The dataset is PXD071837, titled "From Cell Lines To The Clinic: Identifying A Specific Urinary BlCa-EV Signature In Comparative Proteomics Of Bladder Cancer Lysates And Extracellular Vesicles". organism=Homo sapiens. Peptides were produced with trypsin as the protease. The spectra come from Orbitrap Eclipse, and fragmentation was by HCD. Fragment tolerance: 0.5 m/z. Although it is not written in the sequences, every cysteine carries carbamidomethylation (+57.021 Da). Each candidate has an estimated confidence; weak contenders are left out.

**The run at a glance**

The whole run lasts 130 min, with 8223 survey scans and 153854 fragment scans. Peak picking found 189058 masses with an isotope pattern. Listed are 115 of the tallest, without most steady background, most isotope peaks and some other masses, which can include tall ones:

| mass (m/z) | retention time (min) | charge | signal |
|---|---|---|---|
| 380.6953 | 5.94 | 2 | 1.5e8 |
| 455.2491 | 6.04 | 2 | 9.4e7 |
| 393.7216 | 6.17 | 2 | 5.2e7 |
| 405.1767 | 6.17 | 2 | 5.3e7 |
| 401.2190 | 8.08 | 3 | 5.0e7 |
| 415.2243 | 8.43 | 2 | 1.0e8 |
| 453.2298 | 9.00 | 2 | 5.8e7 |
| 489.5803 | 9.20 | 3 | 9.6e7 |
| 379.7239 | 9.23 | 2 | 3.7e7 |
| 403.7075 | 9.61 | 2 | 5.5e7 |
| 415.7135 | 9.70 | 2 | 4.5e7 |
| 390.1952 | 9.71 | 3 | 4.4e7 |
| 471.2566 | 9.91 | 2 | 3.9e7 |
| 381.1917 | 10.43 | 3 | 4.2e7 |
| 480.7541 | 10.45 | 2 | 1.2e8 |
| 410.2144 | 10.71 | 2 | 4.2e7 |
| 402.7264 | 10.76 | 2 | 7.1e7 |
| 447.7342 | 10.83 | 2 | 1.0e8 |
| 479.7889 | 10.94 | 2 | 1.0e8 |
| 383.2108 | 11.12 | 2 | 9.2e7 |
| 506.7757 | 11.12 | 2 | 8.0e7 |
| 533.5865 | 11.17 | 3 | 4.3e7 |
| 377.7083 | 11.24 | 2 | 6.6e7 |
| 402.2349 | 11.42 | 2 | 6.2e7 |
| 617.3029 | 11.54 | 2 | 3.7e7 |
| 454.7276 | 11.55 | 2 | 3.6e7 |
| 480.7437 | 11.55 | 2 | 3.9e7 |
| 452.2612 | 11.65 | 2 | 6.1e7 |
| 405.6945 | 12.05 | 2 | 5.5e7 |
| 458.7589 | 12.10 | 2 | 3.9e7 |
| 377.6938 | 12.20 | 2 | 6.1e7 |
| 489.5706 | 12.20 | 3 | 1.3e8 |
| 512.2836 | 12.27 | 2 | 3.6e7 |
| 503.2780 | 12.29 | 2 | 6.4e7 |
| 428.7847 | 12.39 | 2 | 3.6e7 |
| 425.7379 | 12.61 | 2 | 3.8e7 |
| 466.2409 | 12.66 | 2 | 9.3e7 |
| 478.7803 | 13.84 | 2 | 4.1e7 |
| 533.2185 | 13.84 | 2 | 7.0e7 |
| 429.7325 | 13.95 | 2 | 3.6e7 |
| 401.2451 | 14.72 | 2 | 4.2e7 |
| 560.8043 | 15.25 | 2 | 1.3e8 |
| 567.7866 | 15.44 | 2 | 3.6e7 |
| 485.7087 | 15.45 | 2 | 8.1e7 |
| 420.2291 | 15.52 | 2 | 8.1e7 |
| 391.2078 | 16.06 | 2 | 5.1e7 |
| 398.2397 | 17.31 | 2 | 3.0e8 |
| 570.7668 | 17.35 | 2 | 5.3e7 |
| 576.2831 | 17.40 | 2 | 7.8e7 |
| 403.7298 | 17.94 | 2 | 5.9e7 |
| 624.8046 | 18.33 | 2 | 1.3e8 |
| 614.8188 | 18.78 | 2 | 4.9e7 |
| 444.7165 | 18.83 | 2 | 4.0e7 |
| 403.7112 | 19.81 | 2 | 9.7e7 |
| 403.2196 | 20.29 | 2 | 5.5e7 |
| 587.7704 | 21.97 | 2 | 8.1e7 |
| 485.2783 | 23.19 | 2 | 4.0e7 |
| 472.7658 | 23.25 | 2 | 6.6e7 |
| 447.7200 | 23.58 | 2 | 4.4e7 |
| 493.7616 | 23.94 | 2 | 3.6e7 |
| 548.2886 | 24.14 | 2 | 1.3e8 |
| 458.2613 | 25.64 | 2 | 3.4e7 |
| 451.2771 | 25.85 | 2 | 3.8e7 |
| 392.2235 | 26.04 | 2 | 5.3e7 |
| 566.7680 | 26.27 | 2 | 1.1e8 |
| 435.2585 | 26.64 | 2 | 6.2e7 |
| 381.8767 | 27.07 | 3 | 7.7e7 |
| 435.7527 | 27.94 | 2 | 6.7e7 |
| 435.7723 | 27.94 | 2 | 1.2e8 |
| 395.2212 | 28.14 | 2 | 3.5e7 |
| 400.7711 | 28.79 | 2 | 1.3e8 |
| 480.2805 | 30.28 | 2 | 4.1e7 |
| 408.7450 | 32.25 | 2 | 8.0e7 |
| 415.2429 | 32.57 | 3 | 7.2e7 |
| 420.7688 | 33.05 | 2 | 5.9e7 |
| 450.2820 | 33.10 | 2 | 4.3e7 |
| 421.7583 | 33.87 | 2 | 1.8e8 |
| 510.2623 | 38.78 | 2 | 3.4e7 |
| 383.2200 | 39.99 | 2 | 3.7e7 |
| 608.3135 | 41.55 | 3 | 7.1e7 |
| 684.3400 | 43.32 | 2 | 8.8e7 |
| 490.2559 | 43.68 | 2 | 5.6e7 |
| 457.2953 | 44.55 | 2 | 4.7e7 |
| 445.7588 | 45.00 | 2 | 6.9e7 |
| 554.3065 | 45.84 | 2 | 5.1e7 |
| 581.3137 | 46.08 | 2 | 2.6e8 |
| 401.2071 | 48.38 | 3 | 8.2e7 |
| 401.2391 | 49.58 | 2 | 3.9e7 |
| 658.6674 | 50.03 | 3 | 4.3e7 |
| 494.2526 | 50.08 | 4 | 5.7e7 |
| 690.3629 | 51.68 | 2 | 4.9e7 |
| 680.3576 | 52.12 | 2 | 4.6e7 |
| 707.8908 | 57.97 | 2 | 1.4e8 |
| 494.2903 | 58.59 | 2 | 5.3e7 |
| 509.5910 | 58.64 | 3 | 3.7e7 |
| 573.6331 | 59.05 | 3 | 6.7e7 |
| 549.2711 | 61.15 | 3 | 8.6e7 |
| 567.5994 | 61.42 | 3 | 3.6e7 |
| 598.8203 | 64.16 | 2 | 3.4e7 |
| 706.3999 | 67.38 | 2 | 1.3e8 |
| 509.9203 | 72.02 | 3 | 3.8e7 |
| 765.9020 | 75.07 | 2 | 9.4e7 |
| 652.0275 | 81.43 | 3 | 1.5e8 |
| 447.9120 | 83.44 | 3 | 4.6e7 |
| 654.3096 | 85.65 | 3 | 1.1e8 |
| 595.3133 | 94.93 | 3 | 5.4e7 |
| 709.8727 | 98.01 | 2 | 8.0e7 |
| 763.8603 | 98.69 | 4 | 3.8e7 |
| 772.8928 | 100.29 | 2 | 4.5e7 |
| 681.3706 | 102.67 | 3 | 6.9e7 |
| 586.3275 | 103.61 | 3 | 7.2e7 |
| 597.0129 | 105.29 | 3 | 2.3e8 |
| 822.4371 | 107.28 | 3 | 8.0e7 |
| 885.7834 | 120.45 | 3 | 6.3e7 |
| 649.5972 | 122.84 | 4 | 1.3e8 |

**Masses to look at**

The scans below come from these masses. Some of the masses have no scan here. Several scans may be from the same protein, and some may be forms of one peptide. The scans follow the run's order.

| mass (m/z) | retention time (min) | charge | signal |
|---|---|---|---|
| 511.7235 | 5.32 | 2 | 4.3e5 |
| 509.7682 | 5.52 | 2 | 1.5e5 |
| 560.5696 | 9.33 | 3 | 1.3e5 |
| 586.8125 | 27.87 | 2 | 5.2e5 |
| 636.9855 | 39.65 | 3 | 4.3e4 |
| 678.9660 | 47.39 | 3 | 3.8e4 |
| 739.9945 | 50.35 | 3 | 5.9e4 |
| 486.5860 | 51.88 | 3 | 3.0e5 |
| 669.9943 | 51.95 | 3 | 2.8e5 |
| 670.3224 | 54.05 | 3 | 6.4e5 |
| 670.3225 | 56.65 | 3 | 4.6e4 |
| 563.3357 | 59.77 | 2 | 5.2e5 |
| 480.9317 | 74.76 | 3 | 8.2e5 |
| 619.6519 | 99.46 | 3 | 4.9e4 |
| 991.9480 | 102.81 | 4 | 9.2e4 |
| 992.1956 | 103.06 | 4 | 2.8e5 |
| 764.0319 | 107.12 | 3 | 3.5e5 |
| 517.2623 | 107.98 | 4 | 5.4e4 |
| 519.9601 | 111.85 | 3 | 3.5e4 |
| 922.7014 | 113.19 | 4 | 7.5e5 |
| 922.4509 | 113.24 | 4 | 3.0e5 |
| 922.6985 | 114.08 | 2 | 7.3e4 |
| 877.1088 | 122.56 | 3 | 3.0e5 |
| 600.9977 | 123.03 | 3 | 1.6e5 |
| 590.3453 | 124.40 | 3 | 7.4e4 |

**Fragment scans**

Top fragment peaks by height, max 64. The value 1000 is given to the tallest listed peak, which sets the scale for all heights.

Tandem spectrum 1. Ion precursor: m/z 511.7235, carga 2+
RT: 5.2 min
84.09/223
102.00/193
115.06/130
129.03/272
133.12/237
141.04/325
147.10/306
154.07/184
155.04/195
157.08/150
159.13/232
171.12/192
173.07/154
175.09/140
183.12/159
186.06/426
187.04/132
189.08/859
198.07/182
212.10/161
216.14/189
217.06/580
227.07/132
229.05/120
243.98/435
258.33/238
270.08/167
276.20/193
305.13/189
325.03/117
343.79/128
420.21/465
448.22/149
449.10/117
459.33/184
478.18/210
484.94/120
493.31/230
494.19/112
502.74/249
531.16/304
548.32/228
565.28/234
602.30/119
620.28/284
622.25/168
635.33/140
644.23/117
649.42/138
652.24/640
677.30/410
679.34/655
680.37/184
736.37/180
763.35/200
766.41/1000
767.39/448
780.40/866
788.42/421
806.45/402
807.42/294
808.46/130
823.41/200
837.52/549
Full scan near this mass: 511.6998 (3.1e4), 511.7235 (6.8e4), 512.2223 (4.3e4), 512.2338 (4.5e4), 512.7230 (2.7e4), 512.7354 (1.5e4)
What each peak is: 147.10: y1, 420.21: y4, 622.25: y6, 679.34: y7, 766.41: y8, 837.52: y9, 115.06: b2, 186.06: b3, 502.74: prec-H2O++, 680.37: y7 isotope, 767.39: y8 isotope
Candidates:
- GGAASGSDSADK (very strong, 99%)
Source protein: Peptidyl-prolyl cis-trans isomerase NIMA-interacting 4 (PIN4, Q9Y237)

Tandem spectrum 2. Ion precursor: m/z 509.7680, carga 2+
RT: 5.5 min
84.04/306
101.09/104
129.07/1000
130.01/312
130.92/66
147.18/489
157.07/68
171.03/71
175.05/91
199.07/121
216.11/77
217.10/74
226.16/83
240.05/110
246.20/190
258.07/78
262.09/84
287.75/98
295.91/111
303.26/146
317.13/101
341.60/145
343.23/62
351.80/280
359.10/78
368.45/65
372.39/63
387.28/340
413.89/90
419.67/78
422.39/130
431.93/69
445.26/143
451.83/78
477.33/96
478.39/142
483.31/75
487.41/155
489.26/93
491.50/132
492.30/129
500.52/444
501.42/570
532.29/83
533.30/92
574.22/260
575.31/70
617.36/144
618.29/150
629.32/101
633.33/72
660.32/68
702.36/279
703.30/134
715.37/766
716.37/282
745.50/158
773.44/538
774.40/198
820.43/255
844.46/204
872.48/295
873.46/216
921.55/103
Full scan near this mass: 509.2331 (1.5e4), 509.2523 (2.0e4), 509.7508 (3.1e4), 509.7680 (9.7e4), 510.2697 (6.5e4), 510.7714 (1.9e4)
What each peak is: 147.18: y1, 246.20: y2, 317.13: y3, 445.26: y4, 660.32: y6, 431.93: y8++, 359.10: b3, 574.22: b5, 702.36: b6, 773.44: b7, 387.28: b7++, 872.48: b8, 226.16: b2-H2O, 129.07: a1, 216.11: a2, 844.46: y8-H2O or a8, 500.52: prec-H2O++, 575.31: b5 isotope, 703.30: b6 isotope, 774.40: b7 isotope
Candidates:
- RSDSQQAVK (very strong, 99%)
Source protein: Sorting nexin-17 (SNX17, Q15036)

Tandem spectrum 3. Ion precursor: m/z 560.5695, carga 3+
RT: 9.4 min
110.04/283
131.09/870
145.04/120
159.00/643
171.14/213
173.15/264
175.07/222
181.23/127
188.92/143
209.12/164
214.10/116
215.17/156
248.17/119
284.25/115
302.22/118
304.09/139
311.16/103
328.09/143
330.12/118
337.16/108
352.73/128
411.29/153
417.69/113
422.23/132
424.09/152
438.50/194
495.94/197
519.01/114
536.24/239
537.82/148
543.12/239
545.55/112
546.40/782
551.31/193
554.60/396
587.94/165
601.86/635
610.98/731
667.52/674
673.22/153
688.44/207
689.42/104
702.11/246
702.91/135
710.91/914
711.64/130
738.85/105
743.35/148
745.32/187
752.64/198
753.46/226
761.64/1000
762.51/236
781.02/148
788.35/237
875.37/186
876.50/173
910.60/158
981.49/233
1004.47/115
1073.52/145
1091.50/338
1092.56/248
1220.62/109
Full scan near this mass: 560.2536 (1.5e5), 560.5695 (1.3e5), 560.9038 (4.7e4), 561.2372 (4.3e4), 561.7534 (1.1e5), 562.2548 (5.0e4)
What each peak is: 175.07: y1, 422.23: y3, 536.24: y4, 673.22: y5, 337.16: y5++, 788.35: y6, 875.37: y7, 438.50: y7++, 1004.47: y8, 1091.50: y9, 546.40: y9++, 1220.62: y10, 610.98: y10++, 667.52: y11++, 710.91: y12++, 761.64: y13++, 159.00: b2, 753.46: b14++, 601.86: y10-H2O++, 131.09: a2, 554.60: prec-H2O+++, 110.04: imm. H, 1092.56: y9 isotope
Candidates:
- SATSLESESDHNSCR (very strong, 99%)
Source protein: Rho guanine nucleotide exchange factor 28 (ARHGEF28, Q8N1W1)

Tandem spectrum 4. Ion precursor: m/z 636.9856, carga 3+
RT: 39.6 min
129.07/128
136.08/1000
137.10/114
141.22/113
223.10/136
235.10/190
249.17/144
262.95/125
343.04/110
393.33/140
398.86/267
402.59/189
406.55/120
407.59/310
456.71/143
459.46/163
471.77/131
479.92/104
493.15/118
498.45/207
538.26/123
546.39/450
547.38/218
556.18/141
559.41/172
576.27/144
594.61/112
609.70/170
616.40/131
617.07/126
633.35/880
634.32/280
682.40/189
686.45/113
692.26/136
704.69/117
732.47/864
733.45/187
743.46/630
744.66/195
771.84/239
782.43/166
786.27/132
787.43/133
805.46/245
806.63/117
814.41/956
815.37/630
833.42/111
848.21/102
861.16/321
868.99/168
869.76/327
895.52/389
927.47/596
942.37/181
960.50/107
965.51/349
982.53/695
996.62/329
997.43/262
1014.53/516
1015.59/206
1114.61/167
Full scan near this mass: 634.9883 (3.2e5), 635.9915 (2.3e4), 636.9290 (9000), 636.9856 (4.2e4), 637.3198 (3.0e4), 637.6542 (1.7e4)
What each peak is: 546.39: y5, 633.35: y6, 732.47: y7, 895.52: y8, 982.53: y9, 833.42: y17++, 686.45: b7, 743.46: b8, 814.41: b9, 407.59: b9++, 927.47: b10, 1014.53: b11, 682.40: b14++, 398.86: b9-H2O++, 129.07: a1 or y1-H2O, 136.08: imm. Y, 547.38: y5 isotope, 634.32: y6 isotope, 733.45: y7 isotope, 815.37: b9 isotope, 1015.59: b11 isotope
Candidates:
- RSQAN(deam)GAGALSYVSPNTSK (strong, 90%)
- RSQ(deam)ANGAGALSYVSPNTSK (very weak, 10%)
The peaks do not settle the modification site.
Source protein: Poly(A)-specific ribonuclease PARN (PARN, O95453)

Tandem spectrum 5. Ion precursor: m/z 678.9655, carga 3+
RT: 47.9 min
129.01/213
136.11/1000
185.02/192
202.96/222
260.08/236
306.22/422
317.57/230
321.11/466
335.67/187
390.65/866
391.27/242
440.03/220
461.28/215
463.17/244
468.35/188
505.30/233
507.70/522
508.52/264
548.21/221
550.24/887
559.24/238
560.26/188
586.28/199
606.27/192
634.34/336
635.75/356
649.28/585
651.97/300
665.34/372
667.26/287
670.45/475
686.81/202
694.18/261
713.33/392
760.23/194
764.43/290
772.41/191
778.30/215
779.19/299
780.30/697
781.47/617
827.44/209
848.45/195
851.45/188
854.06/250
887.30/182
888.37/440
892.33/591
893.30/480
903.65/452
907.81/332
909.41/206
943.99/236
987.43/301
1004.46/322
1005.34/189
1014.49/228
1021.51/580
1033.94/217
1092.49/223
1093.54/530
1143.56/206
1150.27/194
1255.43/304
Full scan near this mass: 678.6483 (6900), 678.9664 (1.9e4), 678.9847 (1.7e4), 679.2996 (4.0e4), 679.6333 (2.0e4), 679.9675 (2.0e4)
What each peak is: 306.22: y2, 550.24: y4, 649.28: y5, 778.30: y6, 892.33: y7, 1021.51: y8, 1092.49: y9, 1255.43: y10, 440.03: b4, 780.30: b7, 390.65: b7++, 1014.49: b9, 507.70: b9++, 1143.56: b10, 694.18: b12++, 760.23: y6-H2O, 634.34: b6-H2O, 463.17: b8-H2O++, 185.02: a2, 136.11: imm. Y
Candidates:
- DPARDPQYAENEVDEMR (very strong, 99%)
Source protein: Cytoplasmic dynein 2 light intermediate chain 1 (DYNC2LI1, Q8TCX1)

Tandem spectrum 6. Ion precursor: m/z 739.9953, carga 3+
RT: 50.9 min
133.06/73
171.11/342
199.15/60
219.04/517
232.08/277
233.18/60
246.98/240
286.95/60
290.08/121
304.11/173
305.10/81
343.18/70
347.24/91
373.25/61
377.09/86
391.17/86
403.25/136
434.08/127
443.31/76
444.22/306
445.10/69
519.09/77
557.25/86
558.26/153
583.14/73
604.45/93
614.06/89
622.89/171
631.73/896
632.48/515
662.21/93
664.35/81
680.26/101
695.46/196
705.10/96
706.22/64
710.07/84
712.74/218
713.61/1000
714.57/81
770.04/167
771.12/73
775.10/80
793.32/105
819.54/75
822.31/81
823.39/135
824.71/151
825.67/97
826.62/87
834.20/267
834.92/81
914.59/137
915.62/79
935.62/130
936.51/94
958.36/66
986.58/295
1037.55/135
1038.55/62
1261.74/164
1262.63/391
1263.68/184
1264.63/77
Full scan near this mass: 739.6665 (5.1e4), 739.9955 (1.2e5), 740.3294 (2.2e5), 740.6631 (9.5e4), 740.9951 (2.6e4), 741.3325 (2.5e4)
What each peak is: 232.08: y2, 347.24: y3, 444.22: y4, 558.26: y5, 695.46: y6, 823.39: y7, 1037.55: y9, 1262.63: y11, 631.73: y11++, 713.61: y12++, 770.04: y13++, 914.59: y15++, 958.36: y16++, 986.58: y17++, 246.98: b2, 304.11: b3, 391.17: b4, 680.26: b6, 793.32: b7, 622.89: y11-H2O++, 373.25: b4-H2O, 662.21: b6-H2O, 219.04: a2, 822.31: b14-NH3++ or b14-H2O++, 445.10: y4 isotope, 1038.55: y9 isotope, 1263.68: y11 isotope
Candidates:
- DMGSCEIYPQTIQHNPN(deam)GR (very strong, 98%)
Source protein: Coatomer subunit beta' (COPB2, P35606)

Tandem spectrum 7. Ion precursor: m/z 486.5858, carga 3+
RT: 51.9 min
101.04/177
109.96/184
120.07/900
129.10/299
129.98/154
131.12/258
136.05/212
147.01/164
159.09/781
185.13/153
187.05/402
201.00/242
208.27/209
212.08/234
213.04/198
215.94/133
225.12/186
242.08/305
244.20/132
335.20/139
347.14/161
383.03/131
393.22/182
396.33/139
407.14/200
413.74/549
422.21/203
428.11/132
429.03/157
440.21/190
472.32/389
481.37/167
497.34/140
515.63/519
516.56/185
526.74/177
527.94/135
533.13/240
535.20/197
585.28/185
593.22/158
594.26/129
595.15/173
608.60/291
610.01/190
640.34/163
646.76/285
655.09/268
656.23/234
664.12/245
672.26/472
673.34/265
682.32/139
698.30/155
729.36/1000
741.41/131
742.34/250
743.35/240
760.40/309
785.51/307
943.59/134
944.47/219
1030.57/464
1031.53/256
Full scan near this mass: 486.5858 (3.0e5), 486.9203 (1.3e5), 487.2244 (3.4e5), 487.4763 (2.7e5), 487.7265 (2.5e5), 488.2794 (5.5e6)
What each peak is: 147.01: y1, 422.21: y3, 535.20: y4, 672.26: y5, 785.51: y6, 393.22: y6++, 429.03: y7++, 943.59: y8, 472.32: y8++, 1030.57: y9, 515.63: y9++, 242.08: b2, 129.10: y1-H2O, 244.20: y2-H2O, 225.12: b2-NH3, 497.34: b5-H2O, 109.96: imm. H, 1031.53: y9 isotope
Candidates:
- LQSVSSAIHLCDK (very strong, 99%)
Source protein: Receptor-interacting serine/threonine-protein kinase 2 (RIPK2, O43353)

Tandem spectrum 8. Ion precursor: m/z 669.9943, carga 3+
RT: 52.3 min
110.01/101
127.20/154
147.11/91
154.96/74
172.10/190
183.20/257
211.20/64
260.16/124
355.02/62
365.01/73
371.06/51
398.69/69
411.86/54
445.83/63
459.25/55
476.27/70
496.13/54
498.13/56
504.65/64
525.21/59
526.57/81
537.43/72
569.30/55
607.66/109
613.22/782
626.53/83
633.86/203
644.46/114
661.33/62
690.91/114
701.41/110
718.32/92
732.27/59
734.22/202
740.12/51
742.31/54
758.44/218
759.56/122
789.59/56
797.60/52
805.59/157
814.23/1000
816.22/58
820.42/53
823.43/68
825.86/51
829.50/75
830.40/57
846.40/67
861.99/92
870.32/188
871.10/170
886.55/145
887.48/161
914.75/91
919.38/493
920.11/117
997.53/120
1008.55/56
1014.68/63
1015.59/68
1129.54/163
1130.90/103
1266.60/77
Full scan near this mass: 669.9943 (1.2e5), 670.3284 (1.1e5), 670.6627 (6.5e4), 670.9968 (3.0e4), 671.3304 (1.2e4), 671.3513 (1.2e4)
What each peak is: 147.11: y1, 260.16: y2, 644.46: y6, 701.41: y7, 758.44: y8, 829.50: y9, 886.55: y10, 1014.68: y11, 1129.54: y12, 1266.60: y13, 633.86: y13++, 734.22: y15++, 814.23: y16++, 870.32: y17++, 919.38: y18++, 613.22: y18+++, 172.10: b2, 742.31: b7, 740.12: b15++, 997.53: y11-NH3, 525.21: b5-NH3, 110.01: imm. H, 759.56: y8 isotope
Candidates:
- GNPICSLHDQGAGGNGNVLK (very strong, 99%)
Source protein: Phosphoribosylformylglycinamidine synthase (PFAS, O15067)

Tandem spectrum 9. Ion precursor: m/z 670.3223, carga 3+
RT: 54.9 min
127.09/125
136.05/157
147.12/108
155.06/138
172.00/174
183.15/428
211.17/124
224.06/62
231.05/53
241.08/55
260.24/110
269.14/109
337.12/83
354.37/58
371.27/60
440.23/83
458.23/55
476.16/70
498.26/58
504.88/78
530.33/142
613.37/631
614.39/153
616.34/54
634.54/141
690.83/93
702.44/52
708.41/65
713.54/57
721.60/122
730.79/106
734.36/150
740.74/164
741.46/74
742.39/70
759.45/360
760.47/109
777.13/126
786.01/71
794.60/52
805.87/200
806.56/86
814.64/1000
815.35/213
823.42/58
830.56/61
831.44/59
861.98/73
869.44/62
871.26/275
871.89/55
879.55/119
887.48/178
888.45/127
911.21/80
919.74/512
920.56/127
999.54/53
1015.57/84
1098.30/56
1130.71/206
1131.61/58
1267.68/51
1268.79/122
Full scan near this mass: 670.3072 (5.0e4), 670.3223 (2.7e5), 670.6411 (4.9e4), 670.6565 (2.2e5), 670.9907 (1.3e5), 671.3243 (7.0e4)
Relative to scan 8, this peptide measures about 0.98 Da heavier. Shared peaks include that scan's b2, y1, y2, y15++, y16++, y18++ and y18+++.
What each peak is: 147.12: y1, 260.24: y2, 530.33: y5, 702.44: y7, 759.45: y8, 830.56: y9, 887.48: y10, 1015.57: y11, 1267.68: y13, 634.54: y13++, 690.83: y14++, 734.36: y15++, 814.64: y16++, 871.26: y17++, 919.74: y18++, 613.37: y18+++, 172.00: b2, 269.14: b3, 879.55: b8, 440.23: b8++, 740.74: b15++, 741.46: y8-H2O, 861.98: y17-H2O++, 155.06: b2-NH3, 241.08: a3, 760.47: y8 isotope, 888.45: y10 isotope
Candidates:
- GNPICSLHDQGAGGN(deam)GNVLK (very strong, 98%)
Source protein: Phosphoribosylformylglycinamidine synthase (PFAS, O15067)

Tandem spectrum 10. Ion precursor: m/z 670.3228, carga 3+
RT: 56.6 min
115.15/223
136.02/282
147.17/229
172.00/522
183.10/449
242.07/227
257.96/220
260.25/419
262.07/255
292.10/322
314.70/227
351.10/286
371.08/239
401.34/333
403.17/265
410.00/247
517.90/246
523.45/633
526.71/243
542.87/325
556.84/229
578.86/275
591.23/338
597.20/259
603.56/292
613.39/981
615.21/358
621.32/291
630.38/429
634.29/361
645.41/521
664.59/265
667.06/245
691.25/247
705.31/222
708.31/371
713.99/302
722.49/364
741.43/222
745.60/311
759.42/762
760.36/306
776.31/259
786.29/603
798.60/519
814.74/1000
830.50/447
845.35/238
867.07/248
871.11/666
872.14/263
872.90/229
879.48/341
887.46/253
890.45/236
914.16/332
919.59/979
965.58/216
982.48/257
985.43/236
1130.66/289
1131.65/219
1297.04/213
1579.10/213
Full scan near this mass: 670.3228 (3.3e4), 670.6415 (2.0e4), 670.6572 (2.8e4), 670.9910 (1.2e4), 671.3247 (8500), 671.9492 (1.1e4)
Same precursor as scan 9, but 2 min later. The peaks in common include scan 9's y9, y10, y13++, y14++, y16++, y17++, y18++ and y18+++.
What each peak is: 147.17: y1, 260.25: y2, 645.41: y6, 759.42: y8, 830.50: y9, 887.46: y10, 1130.66: y12, 634.29: y13++, 691.25: y14++, 814.74: y16++, 871.11: y17++, 919.59: y18++, 613.39: y18+++, 172.00: b2, 879.48: b8, 741.43: y8-H2O, 556.84: y12-H2O++, 664.59: prec-H2O+++, 760.36: y8 isotope, 1131.65: y12 isotope
Candidates:
- GNPICSLHDQGAGGN(deam)GNVLK (moderate, 70%)
- GNPICSLHDQGAGGNGN(deam)VLK (very weak, 25%)
The peaks do not settle the modification site.
Source protein: Phosphoribosylformylglycinamidine synthase (PFAS, O15067)

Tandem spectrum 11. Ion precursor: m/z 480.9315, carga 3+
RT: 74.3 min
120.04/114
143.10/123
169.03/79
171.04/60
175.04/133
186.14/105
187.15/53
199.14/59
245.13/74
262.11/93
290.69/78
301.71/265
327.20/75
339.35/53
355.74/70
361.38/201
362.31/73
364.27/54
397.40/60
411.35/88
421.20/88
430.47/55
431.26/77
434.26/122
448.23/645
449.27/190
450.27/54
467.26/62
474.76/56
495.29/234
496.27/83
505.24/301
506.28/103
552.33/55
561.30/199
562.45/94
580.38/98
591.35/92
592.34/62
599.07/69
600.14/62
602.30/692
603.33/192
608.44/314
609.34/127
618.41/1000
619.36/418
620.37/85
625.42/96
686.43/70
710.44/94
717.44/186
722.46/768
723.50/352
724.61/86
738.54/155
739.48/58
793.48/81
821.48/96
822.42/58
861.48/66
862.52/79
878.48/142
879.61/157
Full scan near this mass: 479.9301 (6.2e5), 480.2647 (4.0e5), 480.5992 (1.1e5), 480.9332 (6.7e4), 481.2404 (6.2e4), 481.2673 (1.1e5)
What each peak is: 175.04: y1, 434.26: y3, 505.24: y4, 602.30: y5, 301.71: y5++, 364.27: b3, 421.20: b4, 591.35: b6, 738.54: b7, 821.48: b8-H2O, 411.35: b8-H2O++, 495.29: b10-H2O++, 199.14: a2, 120.04: imm. F, 506.28: y4 isotope, 603.33: y5 isotope, 739.48: b7 isotope, 822.42: b8-H2O isotope
Candidates:
- ILHGLGFTPAMQR (strong, 90%)
Source protein: ATP-binding cassette sub-family F member 2 (ABCF2, Q9UG63)

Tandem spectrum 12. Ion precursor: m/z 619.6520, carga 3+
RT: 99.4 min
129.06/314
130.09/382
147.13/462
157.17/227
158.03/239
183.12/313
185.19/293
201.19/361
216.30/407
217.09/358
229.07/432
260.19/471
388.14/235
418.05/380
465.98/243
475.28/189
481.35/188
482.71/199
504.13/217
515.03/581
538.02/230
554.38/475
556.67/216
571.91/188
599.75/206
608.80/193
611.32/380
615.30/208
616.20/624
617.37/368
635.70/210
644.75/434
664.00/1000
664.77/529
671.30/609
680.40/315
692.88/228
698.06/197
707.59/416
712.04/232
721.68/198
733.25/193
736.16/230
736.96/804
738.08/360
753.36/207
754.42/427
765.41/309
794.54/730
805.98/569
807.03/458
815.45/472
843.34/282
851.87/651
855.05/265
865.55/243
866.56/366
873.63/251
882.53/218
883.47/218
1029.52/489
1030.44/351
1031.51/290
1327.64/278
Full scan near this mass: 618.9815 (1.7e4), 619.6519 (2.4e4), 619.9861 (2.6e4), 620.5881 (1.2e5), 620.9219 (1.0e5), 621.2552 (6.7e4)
What each peak is: 147.13: y1, 260.19: y2, 617.37: y5, 754.42: y6, 882.53: y7, 1029.52: y8, 515.03: y8++, 571.91: y9++, 615.30: y10++, 664.00: y11++, 707.59: y12++, 229.07: b2, 129.06: y1-H2O, 611.32: b6-NH3, 201.19: a2, 504.13: y4 or y13-H2O+++, 1030.44: y8 isotope
Candidates:
- LDTNSPSIFQHLDELK (very strong, 99%)
Source protein: Neurobeachin-like protein 2 (NBEAL2, Q6ZNJ1)

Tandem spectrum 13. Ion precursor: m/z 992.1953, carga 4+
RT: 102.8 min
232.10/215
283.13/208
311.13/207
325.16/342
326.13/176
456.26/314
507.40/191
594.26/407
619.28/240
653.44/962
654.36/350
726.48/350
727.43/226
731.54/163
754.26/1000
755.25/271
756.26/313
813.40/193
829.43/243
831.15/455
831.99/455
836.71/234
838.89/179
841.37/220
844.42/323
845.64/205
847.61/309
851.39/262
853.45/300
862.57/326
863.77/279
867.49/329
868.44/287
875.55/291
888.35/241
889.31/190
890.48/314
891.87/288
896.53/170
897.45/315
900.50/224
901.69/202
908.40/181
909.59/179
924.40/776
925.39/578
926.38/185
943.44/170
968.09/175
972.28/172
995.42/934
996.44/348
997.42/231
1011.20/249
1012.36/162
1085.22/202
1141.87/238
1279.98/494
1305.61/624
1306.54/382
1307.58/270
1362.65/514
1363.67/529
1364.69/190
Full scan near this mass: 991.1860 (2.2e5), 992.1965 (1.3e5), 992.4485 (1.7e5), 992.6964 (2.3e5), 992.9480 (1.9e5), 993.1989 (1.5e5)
What each peak is: 232.10: y2, 594.26: y5, 754.26: y6, 867.49: y7, 924.40: y8, 995.42: y9, 1305.61: y13, 653.44: y13++, 888.35: y18++, 1362.65: b13, 943.44: b9-H2O, 755.25: y6 isotope, 925.39: y8 isotope, 996.44: y9 isotope, 1306.54: y13 isotope, 1363.67: b13 isotope
Candidates:
- GLAPLHWADDDGNPTEQYPLNPN(deam)GSPGGVAGICSCDGR (moderate, 70%)
- GLAPLHWADDDGNPTEQYPLN(deam)PNGSPGGVAGICSCDGR (very weak, 10%)
The peaks do not settle the modification site.
Source protein: Phosphoribosylformylglycinamidine synthase (PFAS, O15067), if the peptide is right

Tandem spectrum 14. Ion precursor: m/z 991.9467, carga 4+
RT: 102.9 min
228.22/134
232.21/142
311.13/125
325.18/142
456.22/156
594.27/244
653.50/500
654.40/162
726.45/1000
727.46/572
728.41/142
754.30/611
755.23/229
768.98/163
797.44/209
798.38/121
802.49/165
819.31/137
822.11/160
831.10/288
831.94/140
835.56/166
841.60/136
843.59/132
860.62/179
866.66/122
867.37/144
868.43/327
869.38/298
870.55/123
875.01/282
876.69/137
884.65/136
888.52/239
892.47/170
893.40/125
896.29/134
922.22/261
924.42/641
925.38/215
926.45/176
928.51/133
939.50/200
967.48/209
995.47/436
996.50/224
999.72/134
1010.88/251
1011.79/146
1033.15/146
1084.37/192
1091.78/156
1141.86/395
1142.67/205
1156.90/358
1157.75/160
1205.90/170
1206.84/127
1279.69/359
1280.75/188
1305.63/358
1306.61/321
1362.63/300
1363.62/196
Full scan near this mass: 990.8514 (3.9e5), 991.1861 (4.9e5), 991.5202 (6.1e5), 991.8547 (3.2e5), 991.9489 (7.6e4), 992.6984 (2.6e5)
What each peak is: 232.21: y2, 594.27: y5, 754.30: y6, 867.37: y7, 924.42: y8, 995.47: y9, 1305.63: y13, 653.50: y13++, 831.10: y17++, 1362.63: b13, 755.23: y6 isotope, 925.38: y8 isotope, 996.50: y9 isotope, 1306.61: y13 isotope, 1363.62: b13 isotope
Candidates:
- GLAPLHWADDDGNPTEQYPLNPNGSPGGVAGICSCDGR (weak, 60%)
Source protein: Phosphoribosylformylglycinamidine synthase (PFAS, O15067), if the peptide is right

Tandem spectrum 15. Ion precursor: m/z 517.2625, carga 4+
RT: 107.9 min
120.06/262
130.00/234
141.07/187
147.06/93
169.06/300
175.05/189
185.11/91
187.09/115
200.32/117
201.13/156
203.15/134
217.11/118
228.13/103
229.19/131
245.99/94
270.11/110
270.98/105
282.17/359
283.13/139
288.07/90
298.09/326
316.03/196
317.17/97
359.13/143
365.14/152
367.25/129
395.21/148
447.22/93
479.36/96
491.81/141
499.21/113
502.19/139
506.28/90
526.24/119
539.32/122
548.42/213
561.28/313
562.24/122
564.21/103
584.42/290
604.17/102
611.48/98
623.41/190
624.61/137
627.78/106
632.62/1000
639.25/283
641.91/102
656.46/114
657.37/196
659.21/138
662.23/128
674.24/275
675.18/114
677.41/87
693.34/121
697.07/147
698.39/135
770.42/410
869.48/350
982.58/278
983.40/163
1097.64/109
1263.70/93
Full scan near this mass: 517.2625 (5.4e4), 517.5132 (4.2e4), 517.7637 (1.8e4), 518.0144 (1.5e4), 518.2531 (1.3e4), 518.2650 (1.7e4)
What each peak is: 147.06: y1, 365.14: y3, 502.19: y4, 639.25: y5, 770.42: y6, 869.48: y7, 982.58: y8, 491.81: y8++, 548.42: y9++, 1263.70: y11, 632.62: y11++, 697.07: y12++, 203.15: b2, 316.03: b3, 447.22: b4, 561.28: b5, 674.24: b6, 130.00: y1-NH3, 185.11: b2-H2O, 298.09: b3-H2O, 657.37: b6-NH3, 175.05: a2, 288.07: a3, 562.24: b5 isotope, 675.18: b6 isotope, 983.40: y8 isotope
Candidates:
- DSIMNIEPAILVMHHSMK (very strong, 99%)
Source protein: Integrator complex subunit 3 (INTS3, Q68E01)

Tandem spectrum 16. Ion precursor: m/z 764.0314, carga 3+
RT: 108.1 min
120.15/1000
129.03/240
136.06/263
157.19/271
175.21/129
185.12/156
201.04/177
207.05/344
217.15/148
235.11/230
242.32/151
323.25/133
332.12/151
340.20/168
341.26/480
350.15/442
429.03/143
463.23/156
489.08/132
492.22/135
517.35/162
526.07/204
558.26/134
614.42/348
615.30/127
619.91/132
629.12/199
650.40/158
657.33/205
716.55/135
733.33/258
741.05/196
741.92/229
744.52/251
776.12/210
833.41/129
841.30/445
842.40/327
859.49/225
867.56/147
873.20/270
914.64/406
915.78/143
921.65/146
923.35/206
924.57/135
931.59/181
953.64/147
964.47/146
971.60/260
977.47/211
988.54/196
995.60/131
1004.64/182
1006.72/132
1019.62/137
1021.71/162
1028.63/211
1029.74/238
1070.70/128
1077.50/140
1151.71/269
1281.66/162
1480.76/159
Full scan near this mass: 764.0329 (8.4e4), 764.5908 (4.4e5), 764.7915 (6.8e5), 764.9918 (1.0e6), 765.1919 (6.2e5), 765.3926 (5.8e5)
What each peak is: 341.26: y3, 657.33: y6, 744.52: y7, 859.49: y8, 988.54: y9, 1151.71: y10, 1480.76: y13, 741.05: y13++, 841.30: y15++, 914.64: y16++, 1028.63: y18++, 235.11: b2, 350.15: b3, 463.23: b4, 716.55: b12++, 323.25: y3-H2O, 1019.62: y18-H2O++, 217.15: b2-H2O, 332.12: b3-H2O, 207.05: a2, 120.15: imm. F, 136.06: imm. Y
Candidates:
- FSDLFSLAEEYEDSSTKPPK (very strong, 99%)
Source protein: Integrator complex subunit 3 (INTS3, Q68E01)

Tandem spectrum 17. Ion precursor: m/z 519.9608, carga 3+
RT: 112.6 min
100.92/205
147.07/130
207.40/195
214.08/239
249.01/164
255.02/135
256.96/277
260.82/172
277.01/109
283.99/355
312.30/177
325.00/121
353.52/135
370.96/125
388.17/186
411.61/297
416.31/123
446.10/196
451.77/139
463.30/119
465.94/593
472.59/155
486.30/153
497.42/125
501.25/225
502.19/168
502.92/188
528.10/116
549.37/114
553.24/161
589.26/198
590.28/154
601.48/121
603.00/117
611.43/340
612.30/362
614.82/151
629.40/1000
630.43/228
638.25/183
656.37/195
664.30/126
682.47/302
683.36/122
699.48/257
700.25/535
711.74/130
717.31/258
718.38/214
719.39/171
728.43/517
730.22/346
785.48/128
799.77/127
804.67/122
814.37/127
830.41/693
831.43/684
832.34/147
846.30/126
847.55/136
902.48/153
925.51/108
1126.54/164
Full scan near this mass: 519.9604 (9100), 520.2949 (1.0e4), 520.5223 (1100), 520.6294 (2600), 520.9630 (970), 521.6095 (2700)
What each peak is: 147.07: y1, 388.17: y3, 728.43: y6, 465.94: y8++, 501.25: y9++, 730.22: y13++, 830.41: b8, 472.59: b9++, 925.51: b9-H2O, 463.30: b9-H2O++
Candidates:
- VLSCPATTLLNQLK (strong, 90%)
- SYHLSELVQQILK (very weak, 5%)
The evidence is split between these peptides.
Source protein: RIPOR family member 3 (RIPOR3, Q96MK2)

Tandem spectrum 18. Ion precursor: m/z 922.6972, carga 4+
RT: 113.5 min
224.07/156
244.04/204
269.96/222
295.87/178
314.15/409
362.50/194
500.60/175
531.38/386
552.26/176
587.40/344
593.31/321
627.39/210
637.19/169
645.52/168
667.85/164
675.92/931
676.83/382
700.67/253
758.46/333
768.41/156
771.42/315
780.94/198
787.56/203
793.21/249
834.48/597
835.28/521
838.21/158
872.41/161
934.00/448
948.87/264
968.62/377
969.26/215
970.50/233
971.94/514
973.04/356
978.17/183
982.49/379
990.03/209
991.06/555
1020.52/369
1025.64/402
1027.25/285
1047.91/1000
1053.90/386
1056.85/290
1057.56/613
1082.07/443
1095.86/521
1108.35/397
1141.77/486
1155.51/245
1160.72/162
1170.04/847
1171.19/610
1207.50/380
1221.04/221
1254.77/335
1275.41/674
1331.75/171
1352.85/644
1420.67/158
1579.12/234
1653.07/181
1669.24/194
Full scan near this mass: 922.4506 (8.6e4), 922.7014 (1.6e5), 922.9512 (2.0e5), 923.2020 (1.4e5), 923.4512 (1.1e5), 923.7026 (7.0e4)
What each peak is: 531.38: y5, 758.46: y7, 968.62: y9, 1025.64: y10, 675.92: y13++, 314.15: b5++, 834.48: b14++, 991.06: b17++, 1056.85: b18++, 1579.12: b28++, 1160.72: b20-H2O++, 627.39: b5 or y6-NH3
Candidates:
- MTEQHFPHPIQSFSPESMPEPLN(deam)GPINILGEGR (weak, 40%)
Source protein: Phosphoribosylformylglycinamidine synthase (PFAS, O15067), if the peptide is right

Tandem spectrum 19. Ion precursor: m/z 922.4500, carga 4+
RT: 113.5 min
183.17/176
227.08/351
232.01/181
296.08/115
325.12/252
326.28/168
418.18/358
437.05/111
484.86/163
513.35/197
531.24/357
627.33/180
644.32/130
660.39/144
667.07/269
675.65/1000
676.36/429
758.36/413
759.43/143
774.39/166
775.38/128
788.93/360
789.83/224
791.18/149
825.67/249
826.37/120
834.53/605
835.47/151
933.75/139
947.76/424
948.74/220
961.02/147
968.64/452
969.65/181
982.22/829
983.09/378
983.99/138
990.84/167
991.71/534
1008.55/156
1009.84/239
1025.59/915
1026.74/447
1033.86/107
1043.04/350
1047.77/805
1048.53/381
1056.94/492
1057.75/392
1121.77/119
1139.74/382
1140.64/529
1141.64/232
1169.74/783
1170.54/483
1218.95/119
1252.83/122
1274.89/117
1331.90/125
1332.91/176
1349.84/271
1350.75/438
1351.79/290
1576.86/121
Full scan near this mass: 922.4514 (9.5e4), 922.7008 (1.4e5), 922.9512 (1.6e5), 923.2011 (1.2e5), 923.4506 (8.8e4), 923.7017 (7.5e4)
What each peak is: 232.01: y2, 418.18: y4, 531.24: y5, 644.32: y6, 758.36: y7, 968.64: y9, 484.86: y9++, 1025.59: y10, 1139.74: y11, 1252.83: y12, 1349.84: y13, 675.65: y13++, 774.39: b6, 791.18: b13++, 834.53: b14++, 947.76: b16++, 990.84: b17++, 1056.94: b18++, 1169.74: b20++, 1274.89: b22++, 513.35: y10++ or y5-H2O, 627.33: b5 or y6-NH3, 1008.55: y10-NH3 or b8, 1331.90: b23++ or y25-NH3++, 759.43: y7 isotope, 969.65: y9 isotope, 1026.74: y10 isotope
Candidates:
- MTEQHFPHPIQSFSPESMPEPLNGPINILGEGR (very strong, 99%)
Source protein: Phosphoribosylformylglycinamidine synthase (PFAS, O15067)

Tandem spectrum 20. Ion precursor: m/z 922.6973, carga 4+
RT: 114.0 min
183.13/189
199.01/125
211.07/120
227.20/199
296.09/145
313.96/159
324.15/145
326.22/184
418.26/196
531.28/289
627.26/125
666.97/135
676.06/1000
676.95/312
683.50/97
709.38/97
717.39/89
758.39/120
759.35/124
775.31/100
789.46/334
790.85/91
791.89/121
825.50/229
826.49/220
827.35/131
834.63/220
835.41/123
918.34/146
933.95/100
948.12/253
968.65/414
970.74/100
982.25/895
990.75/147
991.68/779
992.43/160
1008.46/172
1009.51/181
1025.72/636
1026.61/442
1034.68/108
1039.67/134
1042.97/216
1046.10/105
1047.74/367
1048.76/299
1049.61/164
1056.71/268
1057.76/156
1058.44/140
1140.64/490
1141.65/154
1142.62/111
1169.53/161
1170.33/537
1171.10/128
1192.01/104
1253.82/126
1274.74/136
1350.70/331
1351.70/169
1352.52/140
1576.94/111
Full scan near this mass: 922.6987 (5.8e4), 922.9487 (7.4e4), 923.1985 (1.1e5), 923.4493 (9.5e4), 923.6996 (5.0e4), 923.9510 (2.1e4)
Compared with scan 19, the neutral mass is about 0.99 Da heavier. The peaks in common include scan 19's b20++, b22++, y4, y5, y7, y9, y10 and y13++.
What each peak is: 418.26: y4, 531.28: y5, 758.39: y7, 968.65: y9, 1025.72: y10, 1140.64: y11, 1253.82: y12, 1350.70: y13, 676.06: y13++, 1576.94: y15, 627.26: b5, 1008.46: b8, 717.39: b12++, 790.85: b13++, 834.63: b14++, 1056.71: b18++, 1169.53: b20++, 1274.74: b22++, 982.25: b17-H2O++, 1047.74: b18-H2O++, 918.34: prec-H2O++++, 1026.61: y10 isotope, 1141.65: y11 isotope, 1351.70: y13 isotope
Candidates:
- MTEQHFPHPIQSFSPESMPEPLN(deam)GPINILGEGR (strong, 95%)
Source protein: Phosphoribosylformylglycinamidine synthase (PFAS, O15067)

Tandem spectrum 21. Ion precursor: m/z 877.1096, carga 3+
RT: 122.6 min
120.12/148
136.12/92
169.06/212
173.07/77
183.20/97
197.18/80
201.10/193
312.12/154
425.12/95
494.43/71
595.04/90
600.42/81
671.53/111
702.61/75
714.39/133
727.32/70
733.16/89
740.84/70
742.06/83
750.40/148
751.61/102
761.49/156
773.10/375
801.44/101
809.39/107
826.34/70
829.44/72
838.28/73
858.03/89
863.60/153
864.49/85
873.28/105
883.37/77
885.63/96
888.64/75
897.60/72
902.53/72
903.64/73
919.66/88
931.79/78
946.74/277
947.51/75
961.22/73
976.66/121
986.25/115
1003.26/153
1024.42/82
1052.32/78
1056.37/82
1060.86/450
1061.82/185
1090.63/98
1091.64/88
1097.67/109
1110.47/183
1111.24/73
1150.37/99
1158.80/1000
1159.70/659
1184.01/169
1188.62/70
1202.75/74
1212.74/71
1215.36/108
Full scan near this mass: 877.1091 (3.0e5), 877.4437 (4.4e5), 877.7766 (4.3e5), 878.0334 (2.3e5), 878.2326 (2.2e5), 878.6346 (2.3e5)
What each peak is: 750.40: y7, 863.60: y8, 976.66: y9, 1090.63: y10, 946.74: y17++, 1003.26: y18++, 1060.86: y19++, 1110.47: y20++, 1158.80: y21++, 1215.36: y22++, 201.10: b2, 183.20: b2-H2O, 761.49: b14-H2O++, 173.07: a2, 864.49: y8 isotope
Candidates:
- ISIPVDISDSDMMLNIINSSITTK with a sodium ion in place of a proton (+21.982 Da) (unlocalised) (strong, 90%)
Source protein: T-complex protein 1 subunit gamma (CCT3, P49368)

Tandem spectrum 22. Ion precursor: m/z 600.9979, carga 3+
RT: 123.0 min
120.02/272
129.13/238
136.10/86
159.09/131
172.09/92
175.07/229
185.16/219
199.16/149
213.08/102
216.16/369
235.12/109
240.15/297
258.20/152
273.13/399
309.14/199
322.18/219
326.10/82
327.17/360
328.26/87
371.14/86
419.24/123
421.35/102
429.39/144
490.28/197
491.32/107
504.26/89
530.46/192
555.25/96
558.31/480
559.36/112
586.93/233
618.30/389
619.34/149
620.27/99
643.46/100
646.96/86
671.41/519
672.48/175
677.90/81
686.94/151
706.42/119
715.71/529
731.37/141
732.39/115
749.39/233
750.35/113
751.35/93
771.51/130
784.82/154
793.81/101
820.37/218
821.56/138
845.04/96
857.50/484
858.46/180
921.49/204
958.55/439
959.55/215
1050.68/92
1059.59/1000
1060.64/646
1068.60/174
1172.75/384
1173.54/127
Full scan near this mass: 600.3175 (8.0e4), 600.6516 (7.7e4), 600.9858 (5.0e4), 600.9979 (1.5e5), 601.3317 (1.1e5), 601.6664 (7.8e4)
What each peak is: 175.07: y1, 322.18: y2, 421.35: y3, 558.31: y4, 671.41: y5, 857.50: y6, 958.55: y7, 1059.59: y8, 530.46: y8++, 1172.75: y9, 586.93: y9++, 643.46: y10++, 686.94: y11++, 715.71: y12++, 216.16: b2, 273.13: b3, 731.37: b14-H2O++, 120.02: imm. F, 159.09: imm. W, 559.36: y4 isotope, 672.48: y5 isotope, 858.46: y6 isotope, 959.55: y7 isotope, 1060.64: y8 isotope
Candidates:
- TNGVGSLITTWIHVFR (very strong, 99%)
Source protein: Sulfate transporter (SLC26A2, P50443)

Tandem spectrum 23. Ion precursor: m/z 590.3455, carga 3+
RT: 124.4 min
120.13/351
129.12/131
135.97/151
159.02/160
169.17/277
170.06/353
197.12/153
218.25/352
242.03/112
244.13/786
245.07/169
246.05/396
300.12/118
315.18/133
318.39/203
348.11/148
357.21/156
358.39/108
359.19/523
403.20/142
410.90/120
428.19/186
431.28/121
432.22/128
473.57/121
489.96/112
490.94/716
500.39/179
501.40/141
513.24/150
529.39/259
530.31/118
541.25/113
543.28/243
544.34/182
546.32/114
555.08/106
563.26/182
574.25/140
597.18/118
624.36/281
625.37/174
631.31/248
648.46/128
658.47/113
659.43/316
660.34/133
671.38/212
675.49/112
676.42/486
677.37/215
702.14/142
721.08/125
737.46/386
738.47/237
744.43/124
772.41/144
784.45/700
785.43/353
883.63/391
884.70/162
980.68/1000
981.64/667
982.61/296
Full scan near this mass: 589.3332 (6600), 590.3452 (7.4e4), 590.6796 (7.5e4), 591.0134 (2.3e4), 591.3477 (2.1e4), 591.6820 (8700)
What each peak is: 244.13: y2, 357.21: y3, 543.28: y4, 671.38: y5, 784.45: y6, 883.63: y7, 980.68: y8, 490.94: y8++, 246.05: b2, 359.19: b3, 529.39: b5, 676.42: b6, 129.12: y1-H2O, 218.25: a2, 120.13: imm. F, 159.02: imm. W, 530.31: b5 isotope, 677.37: b6 isotope, 785.43: y6 isotope, 884.70: y7 isotope, 981.64: y8 isotope
Candidates:
- NMILGFLPVLQWLPK (very strong, 99%)
Source protein: Sulfate transporter (SLC26A2, P50443)

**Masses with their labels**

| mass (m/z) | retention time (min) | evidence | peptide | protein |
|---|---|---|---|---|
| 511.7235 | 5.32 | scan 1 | GGAASGSDSADK | PIN4 |
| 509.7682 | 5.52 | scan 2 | RSDSQQAVK | SNX17 |
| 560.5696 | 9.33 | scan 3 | SATSLESESDHNSCR | ARHGEF28 |
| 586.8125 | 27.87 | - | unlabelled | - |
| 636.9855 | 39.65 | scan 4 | RSQAN(deam)GAGALSYVSPNTSK (site uncertain) | PARN |
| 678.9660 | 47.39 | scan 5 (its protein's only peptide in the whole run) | DPARDPQYAENEVDEMR | DYNC2LI1 (rests on one peptide) |
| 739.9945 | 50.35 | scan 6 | DMGSCEIYPQTIQHNPN(deam)GR | COPB2 |
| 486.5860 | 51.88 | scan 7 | LQSVSSAIHLCDK | RIPK2 |
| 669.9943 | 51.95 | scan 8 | GNPICSLHDQGAGGNGNVLK | PFAS |
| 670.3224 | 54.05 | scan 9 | GNPICSLHDQGAGGN(deam)GNVLK | PFAS |
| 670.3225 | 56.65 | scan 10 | GNPICSLHDQGAGGN(deam)GNVLK (site uncertain) | PFAS |
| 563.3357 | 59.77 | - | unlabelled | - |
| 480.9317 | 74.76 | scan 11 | ILHGLGFTPAMQR | ABCF2 |
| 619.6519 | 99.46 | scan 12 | LDTNSPSIFQHLDELK | NBEAL2 |
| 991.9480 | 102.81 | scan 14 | GLAPLHWADDDGNPTEQYPLNPNGSPGGVAGICSCDGR (uncertain) | PFAS, if the peptide is right |
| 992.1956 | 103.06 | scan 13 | GLAPLHWADDDGNPTEQYPLNPN(deam)GSPGGVAGICSCDGR (uncertain) | PFAS, if the peptide is right |
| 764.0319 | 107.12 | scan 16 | FSDLFSLAEEYEDSSTKPPK | INTS3 |
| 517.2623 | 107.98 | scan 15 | DSIMNIEPAILVMHHSMK | INTS3 |
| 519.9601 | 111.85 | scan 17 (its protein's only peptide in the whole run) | VLSCPATTLLNQLK | RIPOR3 (rests on one peptide) |
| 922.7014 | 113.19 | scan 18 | MTEQHFPHPIQSFSPESMPEPLN(deam)GPINILGEGR (only a guess) | PFAS, if the peptide is right |
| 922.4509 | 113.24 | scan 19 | MTEQHFPHPIQSFSPESMPEPLNGPINILGEGR | PFAS |
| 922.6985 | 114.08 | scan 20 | MTEQHFPHPIQSFSPESMPEPLN(deam)GPINILGEGR | PFAS |
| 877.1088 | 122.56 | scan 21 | ISIPVDISDSDMMLNIINSSITTK plus a sodium ion in place of a proton (+21.982 Da), site not determined | CCT3 |
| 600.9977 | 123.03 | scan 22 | TNGVGSLITTWIHVFR | SLC26A2 |
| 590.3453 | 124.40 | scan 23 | NMILGFLPVLQWLPK | SLC26A2 |

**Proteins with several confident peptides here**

- Scans 8, 9, 10, 19 and 20: 2 peptides of Phosphoribosylformylglycinamidine synthase (PFAS, O15067). These scans cover residues 149-181 and 508-527 of its 1338 residues. Scans 13, 14 and 18 may belong here too.
- Scans 15 and 16: 2 peptides of Integrator complex subunit 3 (INTS3, Q68E01). These scans cover residues 408-425 and 967-986 of its 1043 residues.
- Scans 22 and 23: 2 peptides of Sulfate transporter (SLC26A2, P50443). These scans cover residues 87-101 and 280-295 of its 739 residues.